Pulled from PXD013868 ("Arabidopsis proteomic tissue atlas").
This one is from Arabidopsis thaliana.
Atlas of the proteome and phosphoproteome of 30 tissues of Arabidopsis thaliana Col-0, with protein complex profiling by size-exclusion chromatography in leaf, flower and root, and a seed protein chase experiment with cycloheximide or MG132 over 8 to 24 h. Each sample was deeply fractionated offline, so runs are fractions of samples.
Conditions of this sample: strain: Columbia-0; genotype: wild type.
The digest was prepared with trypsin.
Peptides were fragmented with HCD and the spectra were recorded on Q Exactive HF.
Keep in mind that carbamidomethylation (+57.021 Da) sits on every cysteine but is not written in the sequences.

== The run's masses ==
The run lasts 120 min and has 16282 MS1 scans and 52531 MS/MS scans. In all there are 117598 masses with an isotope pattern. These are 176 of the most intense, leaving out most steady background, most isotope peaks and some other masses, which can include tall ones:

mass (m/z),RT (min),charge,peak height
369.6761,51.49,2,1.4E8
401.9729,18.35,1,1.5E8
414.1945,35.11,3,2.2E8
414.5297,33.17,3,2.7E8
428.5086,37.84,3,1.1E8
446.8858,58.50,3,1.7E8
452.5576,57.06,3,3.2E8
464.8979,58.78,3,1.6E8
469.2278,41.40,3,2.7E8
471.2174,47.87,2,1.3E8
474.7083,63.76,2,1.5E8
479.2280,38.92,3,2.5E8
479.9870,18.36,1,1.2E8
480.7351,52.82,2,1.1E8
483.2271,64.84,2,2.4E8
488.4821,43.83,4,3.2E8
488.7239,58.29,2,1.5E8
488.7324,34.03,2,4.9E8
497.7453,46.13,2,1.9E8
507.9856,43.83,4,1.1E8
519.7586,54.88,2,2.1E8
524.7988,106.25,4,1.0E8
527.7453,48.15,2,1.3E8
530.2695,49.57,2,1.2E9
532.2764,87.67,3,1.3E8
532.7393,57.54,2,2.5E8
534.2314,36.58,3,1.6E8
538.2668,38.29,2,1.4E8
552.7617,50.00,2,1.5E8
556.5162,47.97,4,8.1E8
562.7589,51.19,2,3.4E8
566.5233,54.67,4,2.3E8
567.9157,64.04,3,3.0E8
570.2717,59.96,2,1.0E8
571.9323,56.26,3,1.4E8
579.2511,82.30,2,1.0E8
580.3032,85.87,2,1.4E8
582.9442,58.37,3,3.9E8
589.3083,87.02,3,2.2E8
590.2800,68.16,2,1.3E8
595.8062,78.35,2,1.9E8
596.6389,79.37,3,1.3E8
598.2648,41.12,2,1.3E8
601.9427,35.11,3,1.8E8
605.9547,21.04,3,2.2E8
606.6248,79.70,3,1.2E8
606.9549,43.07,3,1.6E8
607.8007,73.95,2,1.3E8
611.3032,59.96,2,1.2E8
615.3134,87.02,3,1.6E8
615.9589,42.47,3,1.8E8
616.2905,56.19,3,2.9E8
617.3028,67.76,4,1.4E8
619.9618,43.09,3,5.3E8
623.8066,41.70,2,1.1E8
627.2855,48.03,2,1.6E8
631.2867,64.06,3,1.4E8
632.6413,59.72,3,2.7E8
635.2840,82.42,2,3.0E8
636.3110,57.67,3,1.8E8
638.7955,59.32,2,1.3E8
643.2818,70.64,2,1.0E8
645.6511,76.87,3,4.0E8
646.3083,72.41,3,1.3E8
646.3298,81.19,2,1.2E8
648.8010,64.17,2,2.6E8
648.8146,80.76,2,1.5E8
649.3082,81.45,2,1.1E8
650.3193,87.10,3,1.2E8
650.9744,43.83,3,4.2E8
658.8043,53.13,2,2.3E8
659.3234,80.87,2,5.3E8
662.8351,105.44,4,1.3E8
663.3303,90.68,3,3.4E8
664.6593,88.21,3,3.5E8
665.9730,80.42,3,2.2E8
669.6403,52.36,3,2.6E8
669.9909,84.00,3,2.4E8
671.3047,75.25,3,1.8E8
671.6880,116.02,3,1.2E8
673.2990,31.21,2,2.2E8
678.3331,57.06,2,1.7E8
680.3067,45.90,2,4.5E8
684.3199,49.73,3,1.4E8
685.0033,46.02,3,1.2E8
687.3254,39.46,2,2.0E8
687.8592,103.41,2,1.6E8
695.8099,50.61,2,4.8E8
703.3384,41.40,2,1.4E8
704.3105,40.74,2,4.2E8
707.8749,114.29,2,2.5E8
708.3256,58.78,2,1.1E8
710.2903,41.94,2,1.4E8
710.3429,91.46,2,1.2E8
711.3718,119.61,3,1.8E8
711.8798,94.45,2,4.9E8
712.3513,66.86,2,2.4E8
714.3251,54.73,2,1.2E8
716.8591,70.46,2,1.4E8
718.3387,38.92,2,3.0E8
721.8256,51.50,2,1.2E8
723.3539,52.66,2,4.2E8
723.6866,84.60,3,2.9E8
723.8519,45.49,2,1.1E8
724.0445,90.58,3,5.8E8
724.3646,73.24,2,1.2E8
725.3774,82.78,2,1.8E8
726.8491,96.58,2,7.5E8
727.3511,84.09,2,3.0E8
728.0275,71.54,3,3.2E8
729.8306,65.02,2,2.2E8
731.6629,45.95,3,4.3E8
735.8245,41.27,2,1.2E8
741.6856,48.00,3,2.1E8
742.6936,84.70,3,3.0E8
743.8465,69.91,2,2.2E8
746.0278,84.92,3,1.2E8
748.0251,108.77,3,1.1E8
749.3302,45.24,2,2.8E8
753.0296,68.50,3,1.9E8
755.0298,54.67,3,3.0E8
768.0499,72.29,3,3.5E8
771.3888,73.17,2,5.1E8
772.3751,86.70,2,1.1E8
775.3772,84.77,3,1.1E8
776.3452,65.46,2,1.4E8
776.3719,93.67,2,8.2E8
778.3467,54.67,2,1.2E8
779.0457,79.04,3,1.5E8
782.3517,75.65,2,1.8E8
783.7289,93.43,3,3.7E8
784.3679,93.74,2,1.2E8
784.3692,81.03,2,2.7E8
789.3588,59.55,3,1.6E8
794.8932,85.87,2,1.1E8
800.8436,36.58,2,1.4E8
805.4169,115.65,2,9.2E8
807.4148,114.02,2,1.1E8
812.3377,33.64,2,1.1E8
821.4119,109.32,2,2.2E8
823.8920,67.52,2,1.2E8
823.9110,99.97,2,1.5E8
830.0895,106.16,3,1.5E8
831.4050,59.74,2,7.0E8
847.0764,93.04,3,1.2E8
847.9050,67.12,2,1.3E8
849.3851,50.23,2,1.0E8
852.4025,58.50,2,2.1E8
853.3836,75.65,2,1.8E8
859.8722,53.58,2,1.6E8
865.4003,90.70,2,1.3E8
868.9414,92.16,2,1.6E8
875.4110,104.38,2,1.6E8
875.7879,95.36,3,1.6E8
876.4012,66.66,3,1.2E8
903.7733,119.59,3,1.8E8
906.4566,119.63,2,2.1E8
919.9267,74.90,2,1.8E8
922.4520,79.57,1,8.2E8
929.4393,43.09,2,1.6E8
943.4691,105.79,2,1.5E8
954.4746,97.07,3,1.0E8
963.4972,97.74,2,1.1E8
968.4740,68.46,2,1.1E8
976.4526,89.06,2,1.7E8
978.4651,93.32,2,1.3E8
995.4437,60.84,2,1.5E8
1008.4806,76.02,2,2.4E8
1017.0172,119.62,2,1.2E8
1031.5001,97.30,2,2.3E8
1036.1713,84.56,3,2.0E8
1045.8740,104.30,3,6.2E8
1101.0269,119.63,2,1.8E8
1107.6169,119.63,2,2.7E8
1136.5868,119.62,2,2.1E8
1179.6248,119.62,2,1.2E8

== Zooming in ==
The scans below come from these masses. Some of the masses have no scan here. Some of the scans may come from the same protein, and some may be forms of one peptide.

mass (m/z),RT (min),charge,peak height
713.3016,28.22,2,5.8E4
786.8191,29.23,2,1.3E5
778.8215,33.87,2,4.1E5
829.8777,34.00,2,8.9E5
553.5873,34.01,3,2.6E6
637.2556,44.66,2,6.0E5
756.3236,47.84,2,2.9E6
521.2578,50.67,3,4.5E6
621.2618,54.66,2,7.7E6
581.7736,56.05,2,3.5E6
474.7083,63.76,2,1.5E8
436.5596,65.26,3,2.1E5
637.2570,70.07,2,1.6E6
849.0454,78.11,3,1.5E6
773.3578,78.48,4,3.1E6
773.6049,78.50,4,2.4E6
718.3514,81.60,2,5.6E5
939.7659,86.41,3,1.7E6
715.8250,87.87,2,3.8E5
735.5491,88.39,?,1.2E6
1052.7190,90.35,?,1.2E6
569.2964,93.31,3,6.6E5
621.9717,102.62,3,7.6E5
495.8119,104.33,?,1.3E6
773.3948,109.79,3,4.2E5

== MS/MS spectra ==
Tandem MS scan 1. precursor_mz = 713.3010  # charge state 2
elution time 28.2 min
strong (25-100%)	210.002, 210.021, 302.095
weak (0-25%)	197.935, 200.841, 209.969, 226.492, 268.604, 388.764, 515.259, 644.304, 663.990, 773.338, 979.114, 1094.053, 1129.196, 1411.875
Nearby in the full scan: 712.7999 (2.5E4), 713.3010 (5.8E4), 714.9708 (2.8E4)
Ion assignments:
515.259  y5
644.304  y6
773.338  y7
Match: ASSNEYEEGPGER isolated at M+1 (0.90)
From: Eukaryotic translation initiation factor 3 subunit L (Q8H152)

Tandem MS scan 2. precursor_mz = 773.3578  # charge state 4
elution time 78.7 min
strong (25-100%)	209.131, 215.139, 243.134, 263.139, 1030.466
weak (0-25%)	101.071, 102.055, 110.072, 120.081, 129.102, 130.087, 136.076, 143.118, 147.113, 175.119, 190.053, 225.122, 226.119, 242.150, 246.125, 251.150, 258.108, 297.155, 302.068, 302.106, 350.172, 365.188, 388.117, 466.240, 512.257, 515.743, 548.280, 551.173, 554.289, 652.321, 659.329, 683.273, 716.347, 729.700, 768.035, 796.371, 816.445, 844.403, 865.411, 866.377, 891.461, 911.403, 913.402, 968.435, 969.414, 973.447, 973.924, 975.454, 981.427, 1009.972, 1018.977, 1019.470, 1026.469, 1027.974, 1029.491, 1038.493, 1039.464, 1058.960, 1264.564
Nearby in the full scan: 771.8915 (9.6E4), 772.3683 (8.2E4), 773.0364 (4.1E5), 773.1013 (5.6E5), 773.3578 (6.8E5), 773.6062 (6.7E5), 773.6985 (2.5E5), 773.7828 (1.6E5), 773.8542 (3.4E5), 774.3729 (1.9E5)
Ion assignments:
175.119  y1
466.240  y4
652.321  y5
796.371  y7
911.403  y8
968.435  y9
1039.464  y10
1264.564  y12
866.377  y16(2+)
973.924  y18(2+)
1058.960  y20(2+)
251.150  b2
365.188  b3
512.257  b4
659.329  b5
716.347  b6
844.403  b7
973.447  b8
1030.466  b9
515.743  b9(2+)
913.402  b16(2+)
350.172  b6-17(2+)
297.155  int. PQA
101.071  Q immonium
102.055  E immonium
110.072  H immonium
120.081  F immonium
Match: IHNFFGQEGLSQDSHQPQAGDGSWSGFR isolated at M+1 (0.99)
From: Dentin sialophosphoprotein-like protein (C24_LOCUS21514, A0A5S9Y2E1)

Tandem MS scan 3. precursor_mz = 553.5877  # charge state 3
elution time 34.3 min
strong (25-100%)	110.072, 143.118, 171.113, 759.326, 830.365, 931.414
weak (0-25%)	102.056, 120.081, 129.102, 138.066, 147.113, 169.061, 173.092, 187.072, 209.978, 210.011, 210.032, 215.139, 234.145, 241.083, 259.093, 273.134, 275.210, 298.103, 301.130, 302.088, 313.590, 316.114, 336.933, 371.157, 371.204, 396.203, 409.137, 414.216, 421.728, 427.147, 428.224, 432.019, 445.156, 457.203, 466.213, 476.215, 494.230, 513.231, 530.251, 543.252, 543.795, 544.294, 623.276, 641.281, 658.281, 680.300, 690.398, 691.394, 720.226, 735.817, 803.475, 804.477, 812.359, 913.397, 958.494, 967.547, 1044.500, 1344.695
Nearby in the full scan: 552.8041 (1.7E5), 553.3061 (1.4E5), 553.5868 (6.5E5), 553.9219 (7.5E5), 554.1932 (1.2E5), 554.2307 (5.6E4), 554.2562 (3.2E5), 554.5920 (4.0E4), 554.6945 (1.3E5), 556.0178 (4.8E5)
Ion assignments:
147.113  y1
234.145  y2
371.204  y3
428.224  y4
543.252  y5
658.281  y6
759.326  y7
830.365  y8
931.414  y9
466.213  y9(2+)
1044.500  y10
680.300  y13(2+)
171.113  b2
129.102  y1-18
812.359  y8-18
913.397  y9-18
457.203  y9-18(2+)
735.817  y14-18(2+)
143.118  a2
169.061  int. EG-18
173.092  int. TA
187.072  int. EG
215.139  int. LT
241.083  int. EE-18
259.093  int. EE
298.103  int. EGE-18
316.114  int. EGE
445.156  int. EGEE
102.056  E immonium
110.072  H immonium
Match: AVEGEELTATDN(deam)GHSK (0.99)
From: Nucleolar protein 56 (At3g12860, A0A384L547)

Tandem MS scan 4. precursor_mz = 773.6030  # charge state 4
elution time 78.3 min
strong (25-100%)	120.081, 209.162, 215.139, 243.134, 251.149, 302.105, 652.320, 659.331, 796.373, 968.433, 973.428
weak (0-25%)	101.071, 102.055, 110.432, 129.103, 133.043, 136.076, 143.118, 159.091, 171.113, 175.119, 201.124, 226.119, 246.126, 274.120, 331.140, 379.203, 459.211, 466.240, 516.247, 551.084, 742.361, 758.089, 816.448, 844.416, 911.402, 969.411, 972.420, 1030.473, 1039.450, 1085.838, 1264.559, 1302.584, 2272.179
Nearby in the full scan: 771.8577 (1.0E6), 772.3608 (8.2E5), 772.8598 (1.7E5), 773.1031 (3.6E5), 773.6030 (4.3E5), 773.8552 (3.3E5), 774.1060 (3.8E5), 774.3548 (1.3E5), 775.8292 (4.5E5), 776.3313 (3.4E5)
Ion assignments:
175.119  y1
379.203  y3
466.240  y4
652.320  y5
796.373  y7
911.402  y8
968.433  y9
1039.450  y10
1264.559  y12
251.149  b2
659.331  b5
844.416  b7
1030.473  b9
972.420  b27(3+)
143.118  int. GL-28
171.113  int. GL
201.124  int. LS
226.119  int. QP
274.120  int. SW
331.140  int. GSW
101.071  Q immonium
102.055  E immonium
120.081  F immonium
159.091  W immonium
Match: IHNFFGQEGLSQDSHQPQAGDGSWSGFR isolated at M+2 (0.85)
From: Dentin sialophosphoprotein-like protein (C24_LOCUS21514, A0A5S9Y2E1)

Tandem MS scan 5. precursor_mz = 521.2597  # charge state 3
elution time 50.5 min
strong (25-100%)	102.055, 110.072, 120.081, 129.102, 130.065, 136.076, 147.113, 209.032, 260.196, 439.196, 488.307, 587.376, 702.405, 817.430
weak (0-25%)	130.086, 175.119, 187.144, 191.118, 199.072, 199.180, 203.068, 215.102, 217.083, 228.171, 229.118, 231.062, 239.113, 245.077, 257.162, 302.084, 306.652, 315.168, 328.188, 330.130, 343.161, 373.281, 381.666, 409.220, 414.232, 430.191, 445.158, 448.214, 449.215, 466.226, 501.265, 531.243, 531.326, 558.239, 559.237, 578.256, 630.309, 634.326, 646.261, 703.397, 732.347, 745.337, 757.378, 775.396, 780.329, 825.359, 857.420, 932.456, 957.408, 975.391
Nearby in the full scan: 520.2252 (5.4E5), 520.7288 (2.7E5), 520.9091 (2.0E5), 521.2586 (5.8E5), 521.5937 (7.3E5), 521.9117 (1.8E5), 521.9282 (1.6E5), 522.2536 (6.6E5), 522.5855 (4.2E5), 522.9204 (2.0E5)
Ion assignments:
147.113  y1
260.196  y2
373.281  y3
187.144  y3(2+)
488.307  y4
587.376  y5
702.405  y6
817.430  y7
409.220  y7(2+)
932.456  y8
228.171  b2
414.232  b4
501.265  b5
630.309  b6
745.337  b7
975.391  b9
129.102  y1-18
130.086  y1-17
306.652  b6-18(2+)
315.168  int. KGE
328.188  int. VDL
330.130  int. DDV
445.158  int. DDDV
102.055  E immonium
Match: VKGESEDDDVDLIK (0.99)
From: Cleavage and polyadenylation specificity factor subunit 3-II (CPSF73-II, Q8GUU3)

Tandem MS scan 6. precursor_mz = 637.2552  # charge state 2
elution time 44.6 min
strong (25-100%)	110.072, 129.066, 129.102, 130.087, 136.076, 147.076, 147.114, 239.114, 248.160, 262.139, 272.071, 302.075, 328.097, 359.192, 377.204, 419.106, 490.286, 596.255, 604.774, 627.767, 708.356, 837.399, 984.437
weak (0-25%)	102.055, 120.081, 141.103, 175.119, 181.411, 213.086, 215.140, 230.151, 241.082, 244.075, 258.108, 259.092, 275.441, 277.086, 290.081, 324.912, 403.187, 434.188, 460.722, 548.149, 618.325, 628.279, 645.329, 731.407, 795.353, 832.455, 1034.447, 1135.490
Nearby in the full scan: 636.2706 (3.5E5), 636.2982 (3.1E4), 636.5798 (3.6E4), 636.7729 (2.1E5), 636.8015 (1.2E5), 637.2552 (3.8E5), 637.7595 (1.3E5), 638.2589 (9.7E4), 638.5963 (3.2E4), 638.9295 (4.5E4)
Ion assignments:
147.114  y1
248.160  y2
377.204  y3
490.286  y4
708.356  y5
837.399  y6
984.437  y7
290.081  b2
129.102  y1-18
130.087  y1-17
230.151  y2-18
359.192  y3-18
272.071  b2-18
419.106  b3-18
548.149  b4-18
102.055  a1
277.086  int. M(ox)E
Match: ECM(ox)EW(diox)LETK (0.90)
From: UDP-glycosyltransferase 74B1 (UGT74B1, O48676)

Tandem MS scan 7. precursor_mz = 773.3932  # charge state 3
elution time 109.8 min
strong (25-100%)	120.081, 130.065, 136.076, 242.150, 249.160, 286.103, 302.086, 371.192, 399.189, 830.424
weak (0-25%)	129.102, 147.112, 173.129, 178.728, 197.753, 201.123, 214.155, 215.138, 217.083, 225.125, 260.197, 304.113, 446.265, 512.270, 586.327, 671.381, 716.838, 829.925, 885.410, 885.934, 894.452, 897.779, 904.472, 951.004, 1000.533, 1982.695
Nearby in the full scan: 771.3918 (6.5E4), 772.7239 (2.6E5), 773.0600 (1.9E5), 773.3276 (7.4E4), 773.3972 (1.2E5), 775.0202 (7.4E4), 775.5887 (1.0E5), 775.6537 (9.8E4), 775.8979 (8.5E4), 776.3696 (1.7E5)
Ion assignments:
147.112  y1
260.197  y2
446.265  y4
904.472  y8
716.838  y12(2+)
829.925  y14(2+)
217.083  b2
304.113  b3
129.102  y1-18
671.381  y6-18
286.103  b3-18
399.189  b4-18
512.270  b5-18
136.076  Y immonium
830.424  y14(2+)+i
Match: ESSLLQILDSYYTNKDGELK isolated at M+2 (0.90)
From: Emb|CAB71880.1 (MNU2, Q9FIC2)

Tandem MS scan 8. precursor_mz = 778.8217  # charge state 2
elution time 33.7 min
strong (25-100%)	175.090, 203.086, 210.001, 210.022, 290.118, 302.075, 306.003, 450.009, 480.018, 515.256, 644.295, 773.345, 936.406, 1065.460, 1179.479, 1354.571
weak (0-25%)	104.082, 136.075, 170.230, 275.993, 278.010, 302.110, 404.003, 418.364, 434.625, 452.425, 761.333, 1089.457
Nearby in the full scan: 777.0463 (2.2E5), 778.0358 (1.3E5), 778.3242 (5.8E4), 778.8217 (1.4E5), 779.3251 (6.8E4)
Ion assignments:
515.256  y5
644.295  y6
773.345  y7
936.406  y8
1065.460  y9
1179.479  y10
203.086  b2
290.118  b3
175.090  a2
136.075  Y immonium
Match: MASSNEYEEGPGER isolated at M+1 (0.99)
From: Eukaryotic translation initiation factor 3 subunit L (Q8H152)

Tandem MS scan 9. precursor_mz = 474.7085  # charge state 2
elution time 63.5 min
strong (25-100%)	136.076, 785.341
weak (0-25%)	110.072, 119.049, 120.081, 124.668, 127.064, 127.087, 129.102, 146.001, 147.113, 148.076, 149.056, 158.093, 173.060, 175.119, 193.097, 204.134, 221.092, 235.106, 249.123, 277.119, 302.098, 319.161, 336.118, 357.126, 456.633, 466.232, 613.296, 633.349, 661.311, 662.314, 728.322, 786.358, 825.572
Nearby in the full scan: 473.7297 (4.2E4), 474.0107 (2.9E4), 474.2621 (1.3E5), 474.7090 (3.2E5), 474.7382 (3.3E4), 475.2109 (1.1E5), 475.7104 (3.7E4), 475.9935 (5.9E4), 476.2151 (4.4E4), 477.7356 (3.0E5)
Ion assignments:
147.113  y1
204.134  y2
319.161  y3
466.232  y4
613.296  y5
728.322  y6
785.341  y7
221.092  b2
336.118  b3
129.102  y1-18
193.097  a2
120.081  F immonium
136.076  Y immonium
Match: YGDFFDGK (0.99)
From: Ferredoxin--NADP reductase, root isozyme 2, chloroplastic (RFNR2, Q9S9P8)

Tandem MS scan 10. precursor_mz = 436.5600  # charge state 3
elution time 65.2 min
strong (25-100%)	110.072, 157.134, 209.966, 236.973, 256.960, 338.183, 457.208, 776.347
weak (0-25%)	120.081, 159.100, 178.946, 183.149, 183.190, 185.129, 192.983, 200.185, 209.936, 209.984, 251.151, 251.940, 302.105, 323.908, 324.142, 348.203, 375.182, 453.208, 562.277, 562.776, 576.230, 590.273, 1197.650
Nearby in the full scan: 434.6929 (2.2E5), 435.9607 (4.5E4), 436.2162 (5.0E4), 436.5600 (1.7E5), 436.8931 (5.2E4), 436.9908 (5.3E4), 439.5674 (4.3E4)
Ion assignments:
338.183  y2
453.208  y3
562.277  y9(2+)
185.129  b2
157.134  a2
562.776  y9(2+)+i
Match: ALSPLMLEDYR (0.90)
From: Cleavage and polyadenylation specificity factor subunit 3-II (CPSF73-II, Q8GUU3)

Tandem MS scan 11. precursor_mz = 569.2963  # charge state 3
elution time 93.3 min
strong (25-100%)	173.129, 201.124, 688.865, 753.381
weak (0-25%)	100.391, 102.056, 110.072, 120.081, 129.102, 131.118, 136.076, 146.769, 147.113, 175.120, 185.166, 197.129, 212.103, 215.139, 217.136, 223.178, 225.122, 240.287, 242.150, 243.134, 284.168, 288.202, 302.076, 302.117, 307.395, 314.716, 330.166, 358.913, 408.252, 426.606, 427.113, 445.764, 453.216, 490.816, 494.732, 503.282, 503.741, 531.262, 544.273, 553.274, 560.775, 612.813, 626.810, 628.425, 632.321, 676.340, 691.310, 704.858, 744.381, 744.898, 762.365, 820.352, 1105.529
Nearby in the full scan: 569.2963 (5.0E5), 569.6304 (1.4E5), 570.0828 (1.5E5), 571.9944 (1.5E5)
Ion assignments:
175.120  y1
288.202  y2
628.425  y5
314.716  y5(2+)
445.764  y7(2+)
503.282  y8(2+)
632.321  y10(2+)
688.865  y11(2+)
753.381  y12(2+)
201.124  b2
330.166  b3
744.381  y12-18(2+)
173.129  a2
215.139  int. LE-28
225.122  int. LE-18
243.134  int. LE
102.056  E immonium
120.081  F immonium
Match: SLEIEEDFDRLAIR (0.99)
From: Hyccin (At5g64090, A0A178UFA2)

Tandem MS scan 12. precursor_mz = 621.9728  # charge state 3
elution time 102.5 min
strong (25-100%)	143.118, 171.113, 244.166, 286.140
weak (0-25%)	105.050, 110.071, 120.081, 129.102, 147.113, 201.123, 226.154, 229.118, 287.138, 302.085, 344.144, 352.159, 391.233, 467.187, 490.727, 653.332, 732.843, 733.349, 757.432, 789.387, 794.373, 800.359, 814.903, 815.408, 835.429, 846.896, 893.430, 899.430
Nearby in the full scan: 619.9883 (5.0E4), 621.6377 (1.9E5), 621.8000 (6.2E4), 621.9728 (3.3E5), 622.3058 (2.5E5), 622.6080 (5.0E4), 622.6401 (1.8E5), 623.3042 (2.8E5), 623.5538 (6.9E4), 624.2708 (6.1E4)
Ion assignments:
147.113  y1
244.166  y2
391.233  y3
653.332  y5
800.359  y6
899.430  y7
732.843  y12(2+)
789.387  y13(2+)
846.896  y14(2+)
171.113  b2
286.140  b3
129.102  y1-18
226.154  y2-18
835.429  y7-64
814.903  y14-64(2+)
143.118  a2
201.123  int. LD-28
229.118  int. LD
344.144  int. DLD
352.159  int. VDH
467.187  int. DVDH
110.071  H immonium
120.081  F immonium
733.349  y12(2+)+i
815.408  y14-64(2+)+i
Match: GLDLDVDHVVM(ox)FDFPK isolated at M+1 (0.99)
From: DEAD-box ATP-dependent RNA helicase 39 (RH39, Q56X76)

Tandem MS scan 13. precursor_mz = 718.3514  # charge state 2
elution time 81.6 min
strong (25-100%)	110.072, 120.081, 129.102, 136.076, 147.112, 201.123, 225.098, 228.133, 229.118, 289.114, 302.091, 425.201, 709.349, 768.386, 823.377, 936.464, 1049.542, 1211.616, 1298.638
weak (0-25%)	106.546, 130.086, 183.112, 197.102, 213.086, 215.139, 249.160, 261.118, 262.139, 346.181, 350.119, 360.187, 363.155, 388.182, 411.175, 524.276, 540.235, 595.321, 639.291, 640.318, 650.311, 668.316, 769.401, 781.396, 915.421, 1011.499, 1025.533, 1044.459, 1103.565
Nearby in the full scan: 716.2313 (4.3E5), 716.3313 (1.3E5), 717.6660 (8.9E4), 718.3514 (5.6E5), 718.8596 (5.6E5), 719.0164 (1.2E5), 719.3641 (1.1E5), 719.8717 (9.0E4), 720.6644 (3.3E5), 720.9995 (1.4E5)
Ion assignments:
147.112  y1
262.139  y2
425.201  y3
524.276  y4
768.386  y6
1025.533  y9
1211.616  y10
1298.638  y11
225.098  b2
411.175  b3
668.316  b6
1011.499  b9
129.102  y1-18
130.086  y1-17
650.311  b6-18
197.102  a2
640.318  a6
709.349  precursor-18(2+)
110.072  H immonium
120.081  F immonium
136.076  Y immonium
Match: HSWSGLPFVYDK (0.99)
From: Arogenate dehydrogenase 2, chloroplastic (TYRAAT2, Q9LMR3)

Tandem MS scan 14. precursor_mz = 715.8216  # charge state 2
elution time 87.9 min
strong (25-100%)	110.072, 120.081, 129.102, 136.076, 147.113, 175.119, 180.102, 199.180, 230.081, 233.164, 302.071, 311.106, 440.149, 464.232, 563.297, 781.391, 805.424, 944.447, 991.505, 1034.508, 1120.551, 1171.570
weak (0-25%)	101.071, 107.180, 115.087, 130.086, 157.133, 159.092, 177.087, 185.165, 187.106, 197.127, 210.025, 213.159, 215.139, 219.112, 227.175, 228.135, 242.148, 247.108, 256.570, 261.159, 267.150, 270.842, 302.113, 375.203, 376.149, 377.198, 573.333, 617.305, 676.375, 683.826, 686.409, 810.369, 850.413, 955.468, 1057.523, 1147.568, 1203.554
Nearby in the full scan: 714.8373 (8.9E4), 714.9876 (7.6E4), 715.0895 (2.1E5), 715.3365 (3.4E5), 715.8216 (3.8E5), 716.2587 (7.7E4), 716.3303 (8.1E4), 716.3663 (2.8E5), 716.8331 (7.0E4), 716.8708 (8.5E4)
Ion assignments:
175.119  y1
377.198  y3
464.232  y4
563.297  y5
676.375  y6
805.424  y7
991.505  y8
1120.551  y9
311.106  b2
440.149  b3
247.108  b2-64
376.149  b3-64
683.826  precursor-64(2+)
136.076  Y immonium
159.092  W immonium
Match: YM(ox)EWELVSAMR (0.90)
From: E3 ubiquitin-protein ligase CHIP (CHIP, Q9SRS9)

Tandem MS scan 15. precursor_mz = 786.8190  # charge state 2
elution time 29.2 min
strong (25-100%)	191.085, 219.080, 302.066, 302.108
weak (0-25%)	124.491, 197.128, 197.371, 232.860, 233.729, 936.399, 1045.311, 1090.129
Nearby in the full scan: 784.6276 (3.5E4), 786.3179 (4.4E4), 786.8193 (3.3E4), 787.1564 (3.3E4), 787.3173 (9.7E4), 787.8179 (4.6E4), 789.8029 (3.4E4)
Ion assignments:
936.399  y8
219.080  b2
191.085  a2
Match: M(ox)ASSNEYEEGPGER isolated at M+1 (0.60)
From: Eukaryotic translation initiation factor 3 subunit L (Q8H152), if the peptide is right

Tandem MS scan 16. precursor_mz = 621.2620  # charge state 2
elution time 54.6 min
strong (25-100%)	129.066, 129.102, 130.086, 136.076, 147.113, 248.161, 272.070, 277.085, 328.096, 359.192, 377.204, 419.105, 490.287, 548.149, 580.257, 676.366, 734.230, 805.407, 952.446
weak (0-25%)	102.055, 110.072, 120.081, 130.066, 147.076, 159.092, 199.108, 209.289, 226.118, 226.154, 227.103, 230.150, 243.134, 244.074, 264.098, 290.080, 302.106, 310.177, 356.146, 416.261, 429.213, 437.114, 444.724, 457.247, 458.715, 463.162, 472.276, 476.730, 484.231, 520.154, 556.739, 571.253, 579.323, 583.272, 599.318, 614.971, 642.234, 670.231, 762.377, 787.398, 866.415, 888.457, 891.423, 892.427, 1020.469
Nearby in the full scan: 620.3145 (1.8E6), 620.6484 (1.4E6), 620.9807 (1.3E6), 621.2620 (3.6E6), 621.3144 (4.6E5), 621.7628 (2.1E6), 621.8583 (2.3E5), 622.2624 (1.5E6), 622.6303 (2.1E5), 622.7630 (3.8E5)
Compared with scan 6, the neutral mass is about 31.99 Da lighter. The peaks in common include that scan's b2, y1, y2, y3 and y4. Moved by the same mass: scan 6's y5 to 676.366, y6 to 805.407, y7 to 952.446.
Ion assignments:
147.113  y1
248.161  y2
377.204  y3
490.287  y4
676.366  y5
805.407  y6
952.446  y7
476.730  y7(2+)
556.739  y8(2+)
290.080  b2
437.114  b3
129.102  y1-18
130.086  y1-17
230.150  y2-18
359.192  y3-18
472.276  y4-18
787.398  y6-18
444.724  y7-64(2+)
272.070  b2-18
419.105  b3-18
548.149  b4-18
734.230  b5-18
102.055  a1
243.134  int. LE
277.085  int. M(ox)E
429.213  int. EWL
463.162  int. M(ox)EW
159.092  W immonium
Match: ECM(ox)EWLETK (0.99)
From: UDP-glycosyltransferase 74B1 (UGT74B1, O48676)
Looks chimeric with: KPEEINKEEYAAFYK/3 at m/z 620.31, with b2 226.154, y2 310.177, y3 457.247, y5 599.318, y6 762.377, y7 891.423, y8 1020.469

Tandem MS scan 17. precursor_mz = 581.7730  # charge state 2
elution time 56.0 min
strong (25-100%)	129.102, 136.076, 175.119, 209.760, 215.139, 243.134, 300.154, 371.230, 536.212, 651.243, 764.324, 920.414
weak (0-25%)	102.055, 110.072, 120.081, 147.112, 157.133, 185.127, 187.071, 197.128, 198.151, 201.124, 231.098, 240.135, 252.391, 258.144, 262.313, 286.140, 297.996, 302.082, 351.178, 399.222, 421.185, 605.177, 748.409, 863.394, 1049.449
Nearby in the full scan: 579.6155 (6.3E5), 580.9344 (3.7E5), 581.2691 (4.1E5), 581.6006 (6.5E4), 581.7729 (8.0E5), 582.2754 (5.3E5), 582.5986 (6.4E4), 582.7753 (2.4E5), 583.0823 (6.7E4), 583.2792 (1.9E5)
Ion assignments:
175.119  y1
421.185  y3
536.212  y4
651.243  y5
764.324  y6
863.394  y7
920.414  y8
1049.449  y9
243.134  b2
300.154  b3
399.222  b4
215.139  a2
371.230  a4
187.071  int. EG
286.140  int. EGV
102.055  E immonium
Match: LEGVIN(deam)DMDR (0.99)
From: Eukaryotic translation initiation factor 3 subunit L (Q8H152)

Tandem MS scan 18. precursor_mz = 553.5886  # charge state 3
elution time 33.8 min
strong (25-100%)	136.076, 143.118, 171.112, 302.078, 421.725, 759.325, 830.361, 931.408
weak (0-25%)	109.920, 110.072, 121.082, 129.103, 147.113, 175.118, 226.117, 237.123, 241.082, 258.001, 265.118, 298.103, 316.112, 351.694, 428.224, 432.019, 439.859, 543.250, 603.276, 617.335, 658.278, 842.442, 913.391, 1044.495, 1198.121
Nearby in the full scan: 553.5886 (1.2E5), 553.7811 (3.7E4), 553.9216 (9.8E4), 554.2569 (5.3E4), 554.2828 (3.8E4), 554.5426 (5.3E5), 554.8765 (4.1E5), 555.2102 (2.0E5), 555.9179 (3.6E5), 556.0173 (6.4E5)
The same precursor as scan 3. Shared peaks include scan 3's y1, y4, y5, y6, y7, y8, y9 and y10.
Ion assignments:
147.113  y1
428.224  y4
543.250  y5
658.278  y6
759.325  y7
830.361  y8
931.408  y9
1044.495  y10
171.112  b2
129.103  y1-18
913.391  y9-18
143.118  a2
298.103  int. EGE-18
316.112  int. EGE
110.072  H immonium
Match: AVEGEELTATDN(deam)GHSK (0.98)
From: Nucleolar protein 56 (At3g12860, A0A384L547)

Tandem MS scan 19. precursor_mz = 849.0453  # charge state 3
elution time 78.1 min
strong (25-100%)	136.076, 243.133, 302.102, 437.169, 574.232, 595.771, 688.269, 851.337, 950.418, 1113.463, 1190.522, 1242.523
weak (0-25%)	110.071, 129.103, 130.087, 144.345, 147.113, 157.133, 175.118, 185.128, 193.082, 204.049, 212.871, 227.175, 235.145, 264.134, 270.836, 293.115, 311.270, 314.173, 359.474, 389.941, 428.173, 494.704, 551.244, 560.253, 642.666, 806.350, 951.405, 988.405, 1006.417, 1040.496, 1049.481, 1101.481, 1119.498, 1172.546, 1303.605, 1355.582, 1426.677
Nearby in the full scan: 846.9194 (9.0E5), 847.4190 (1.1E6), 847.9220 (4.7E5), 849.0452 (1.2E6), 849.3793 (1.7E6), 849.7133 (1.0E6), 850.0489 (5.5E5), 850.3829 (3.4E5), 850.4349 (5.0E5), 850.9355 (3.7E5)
Ion assignments:
193.082  y2
437.169  y4
574.232  y5
688.269  y6
851.337  y7
950.418  y8
1113.463  y9
1242.523  y10
1355.582  y11
1006.417  b9
1119.498  b10
560.253  b10(2+)
1190.522  b11
595.771  b11(2+)
1303.605  b12
988.405  b9-18
494.704  b9-18(2+)
1101.481  b10-18
551.244  b10-18(2+)
1172.546  b11-18
157.133  int. LA-28
185.128  int. LA
243.133  int. IE
293.115  int. EY
314.173  int. AIE
110.071  H immonium
136.076  Y immonium
Match: EADKIDSCSLAIEYVYNHPM(ox)SS (0.99)
From: Acyl carrier protein 1, mitochondrial (MTACP1, P53665)

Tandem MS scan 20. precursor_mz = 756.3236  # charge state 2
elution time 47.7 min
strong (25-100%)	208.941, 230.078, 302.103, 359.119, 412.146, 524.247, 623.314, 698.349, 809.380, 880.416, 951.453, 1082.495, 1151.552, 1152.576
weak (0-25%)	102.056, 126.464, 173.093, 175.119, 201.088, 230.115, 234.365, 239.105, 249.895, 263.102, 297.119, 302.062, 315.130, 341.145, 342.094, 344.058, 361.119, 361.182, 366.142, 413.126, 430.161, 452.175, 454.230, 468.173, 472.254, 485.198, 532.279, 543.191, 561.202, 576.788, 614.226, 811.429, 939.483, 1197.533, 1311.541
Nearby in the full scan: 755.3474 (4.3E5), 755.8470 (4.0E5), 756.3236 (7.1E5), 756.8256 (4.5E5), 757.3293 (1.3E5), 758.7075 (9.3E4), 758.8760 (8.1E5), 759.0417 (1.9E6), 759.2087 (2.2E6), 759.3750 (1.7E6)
Ion assignments:
175.119  y1
361.182  y3
524.247  y4
623.314  y5
809.380  y7
880.416  y8
951.453  y9
1082.495  y10
1197.533  y11
201.088  b2
315.130  b3
430.161  b4
561.202  b5
297.119  b3-18
412.146  b4-18
413.126  b4-17
543.191  b5-18
614.226  b6-18
102.056  a1
173.093  a2
361.119  int. NDM
Match: EANDMAAGEVYGER (0.99)
From: ELKS/Rab6-interacting/CAST family protein (At4g02880, F4JHW4)
Looks chimeric with: NDEPDQLPEPAER/2 at m/z 755.34, with b2 230.078, b3 359.119, y4 472.254, y6 698.349, y7 811.429

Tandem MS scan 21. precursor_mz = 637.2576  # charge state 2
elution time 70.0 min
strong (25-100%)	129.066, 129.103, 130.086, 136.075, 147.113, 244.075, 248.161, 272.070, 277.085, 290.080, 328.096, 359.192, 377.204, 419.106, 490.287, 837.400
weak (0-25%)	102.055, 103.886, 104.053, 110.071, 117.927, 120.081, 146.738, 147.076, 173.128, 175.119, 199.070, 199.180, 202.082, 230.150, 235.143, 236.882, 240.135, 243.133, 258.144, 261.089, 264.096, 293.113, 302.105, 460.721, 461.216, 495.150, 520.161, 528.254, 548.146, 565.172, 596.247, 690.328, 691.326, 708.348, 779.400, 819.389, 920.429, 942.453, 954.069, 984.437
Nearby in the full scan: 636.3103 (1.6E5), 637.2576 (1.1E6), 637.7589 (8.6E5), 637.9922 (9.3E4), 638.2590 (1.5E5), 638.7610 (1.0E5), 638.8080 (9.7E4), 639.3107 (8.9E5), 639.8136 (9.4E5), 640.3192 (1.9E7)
The same precursor as scan 6, but 25 min later. Shared peaks include that scan's b2, y1, y2, y3, y4, y6 and y7.
Ion assignments:
147.113  y1
248.161  y2
377.204  y3
490.287  y4
837.400  y6
984.437  y7
290.080  b2
129.103  y1-18
130.086  y1-17
230.150  y2-18
359.192  y3-18
691.326  y5-17
819.389  y6-18
272.070  b2-18
419.106  b3-18
548.146  b4-18
102.055  a1
243.133  int. LE
277.085  int. M(ox)E
104.053  M immonium
Match: ECM(ox)EW(diox)LETK (0.90)
From: UDP-glycosyltransferase 74B1 (UGT74B1, O48676)

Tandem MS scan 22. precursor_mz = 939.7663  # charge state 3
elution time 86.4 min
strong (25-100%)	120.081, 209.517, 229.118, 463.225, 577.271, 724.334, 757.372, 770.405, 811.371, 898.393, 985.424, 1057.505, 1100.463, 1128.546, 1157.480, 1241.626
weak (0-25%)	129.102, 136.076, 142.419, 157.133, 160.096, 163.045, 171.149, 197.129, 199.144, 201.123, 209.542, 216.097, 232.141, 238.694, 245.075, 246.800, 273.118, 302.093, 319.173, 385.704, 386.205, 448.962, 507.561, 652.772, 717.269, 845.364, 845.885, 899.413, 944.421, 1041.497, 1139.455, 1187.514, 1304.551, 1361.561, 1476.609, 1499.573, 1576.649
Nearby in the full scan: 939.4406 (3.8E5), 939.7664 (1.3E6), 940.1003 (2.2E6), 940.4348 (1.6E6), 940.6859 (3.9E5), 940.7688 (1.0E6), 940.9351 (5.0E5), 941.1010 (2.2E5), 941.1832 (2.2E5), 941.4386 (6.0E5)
Ion assignments:
232.141  y2
319.173  y3
463.225  y5
577.271  y6
724.334  y7
811.371  y8
898.393  y9
985.424  y10
1100.463  y11
1157.480  y12
1304.551  y13
652.772  y13(2+)
1361.561  y14
1576.649  y16
229.118  b2
845.364  b7
944.421  b8
1057.505  b9
1128.546  b10
1241.626  b11
757.372  b14(2+)
1139.455  y12-18
201.123  a2
216.097  int. TN
245.075  int. DE
273.118  int. TNG
386.205  int. LTNG
120.081  F immonium
Match: IDEDEDKVLALTNGFGDSSSFNGSSGR (0.99)
From: Hyccin (At5g64090, A0A178UFA2)

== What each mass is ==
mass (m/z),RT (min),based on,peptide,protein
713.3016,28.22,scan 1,ASSNEYEEGPGER isolated at M+1,Eukaryotic translation initiation factor 3 subunit L (Q8H152)
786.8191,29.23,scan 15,M(ox)ASSNEYEEGPGER isolated at M+1 (uncertain),"Eukaryotic translation initiation factor 3 subunit L (Q8H152), if the peptide is right"
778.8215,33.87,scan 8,MASSNEYEEGPGER isolated at M+1,Eukaryotic translation initiation factor 3 subunit L (Q8H152)
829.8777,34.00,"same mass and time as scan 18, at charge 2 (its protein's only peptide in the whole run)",AVEGEELTATDN(deam)GHSK,Nucleolar protein 56 (A0A384L547) (rests on one peptide)
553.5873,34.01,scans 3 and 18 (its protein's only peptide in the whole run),AVEGEELTATDN(deam)GHSK,Nucleolar protein 56 (A0A384L547) (rests on one peptide)
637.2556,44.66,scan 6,ECM(ox)EW(diox)LETK,UGT74B1
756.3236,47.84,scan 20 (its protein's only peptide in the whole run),EANDMAAGEVYGER,ELKS/Rab6-interacting/CAST family protein (F4JHW4) (rests on one peptide)
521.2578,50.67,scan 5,VKGESEDDDVDLIK,CPSF73-II
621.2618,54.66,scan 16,ECM(ox)EWLETK,UGT74B1
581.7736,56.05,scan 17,LEGVIN(deam)DMDR,Eukaryotic translation initiation factor 3 subunit L (Q8H152)
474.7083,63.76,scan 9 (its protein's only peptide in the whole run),YGDFFDGK,RFNR2 (rests on one peptide)
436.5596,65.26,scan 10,ALSPLMLEDYR,CPSF73-II
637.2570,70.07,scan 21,ECM(ox)EW(diox)LETK,UGT74B1
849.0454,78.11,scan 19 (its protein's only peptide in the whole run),EADKIDSCSLAIEYVYNHPM(ox)SS,MTACP1 (rests on one peptide)
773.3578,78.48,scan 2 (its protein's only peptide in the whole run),IHNFFGQEGLSQDSHQPQAGDGSWSGFR isolated at M+1,Dentin sialophosphoprotein-like protein (A0A5S9Y2E1) (rests on one peptide)
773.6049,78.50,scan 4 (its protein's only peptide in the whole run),IHNFFGQEGLSQDSHQPQAGDGSWSGFR isolated at M+2,Dentin sialophosphoprotein-like protein (A0A5S9Y2E1) (rests on one peptide)
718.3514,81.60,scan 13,HSWSGLPFVYDK,TYRAAT2
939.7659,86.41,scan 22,IDEDEDKVLALTNGFGDSSSFNGSSGR,Hyccin (A0A178UFA2)
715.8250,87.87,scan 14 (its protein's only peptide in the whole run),YM(ox)EWELVSAMR,CHIP (rests on one peptide)
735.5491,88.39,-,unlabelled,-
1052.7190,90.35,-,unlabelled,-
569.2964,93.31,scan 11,SLEIEEDFDRLAIR,Hyccin (A0A178UFA2)
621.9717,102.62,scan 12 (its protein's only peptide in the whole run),GLDLDVDHVVM(ox)FDFPK isolated at M+1,RH39 (rests on one peptide)
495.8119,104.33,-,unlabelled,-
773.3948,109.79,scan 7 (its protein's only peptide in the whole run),ESSLLQILDSYYTNKDGELK isolated at M+2,MNU2 (rests on one peptide)

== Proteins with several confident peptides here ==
- Scans 1, 8 and 17: 3 peptides of Eukaryotic translation initiation factor 3 subunit L (Q8H152). These scans cover residues 1-14 and 501-510 of its 514 residues. Scan 15 may belong here too.
- Scans 5 and 10: 2 peptides of Cleavage and polyadenylation specificity factor subunit 3-II (CPSF73-II, Q8GUU3). These scans cover residues 97-107 and 526-539 of its 613 residues.
- Scans 11 and 22: 2 peptides of Hyccin (At5g64090, A0A178UFA2). These scans cover residues 289-329 of its 448 residues.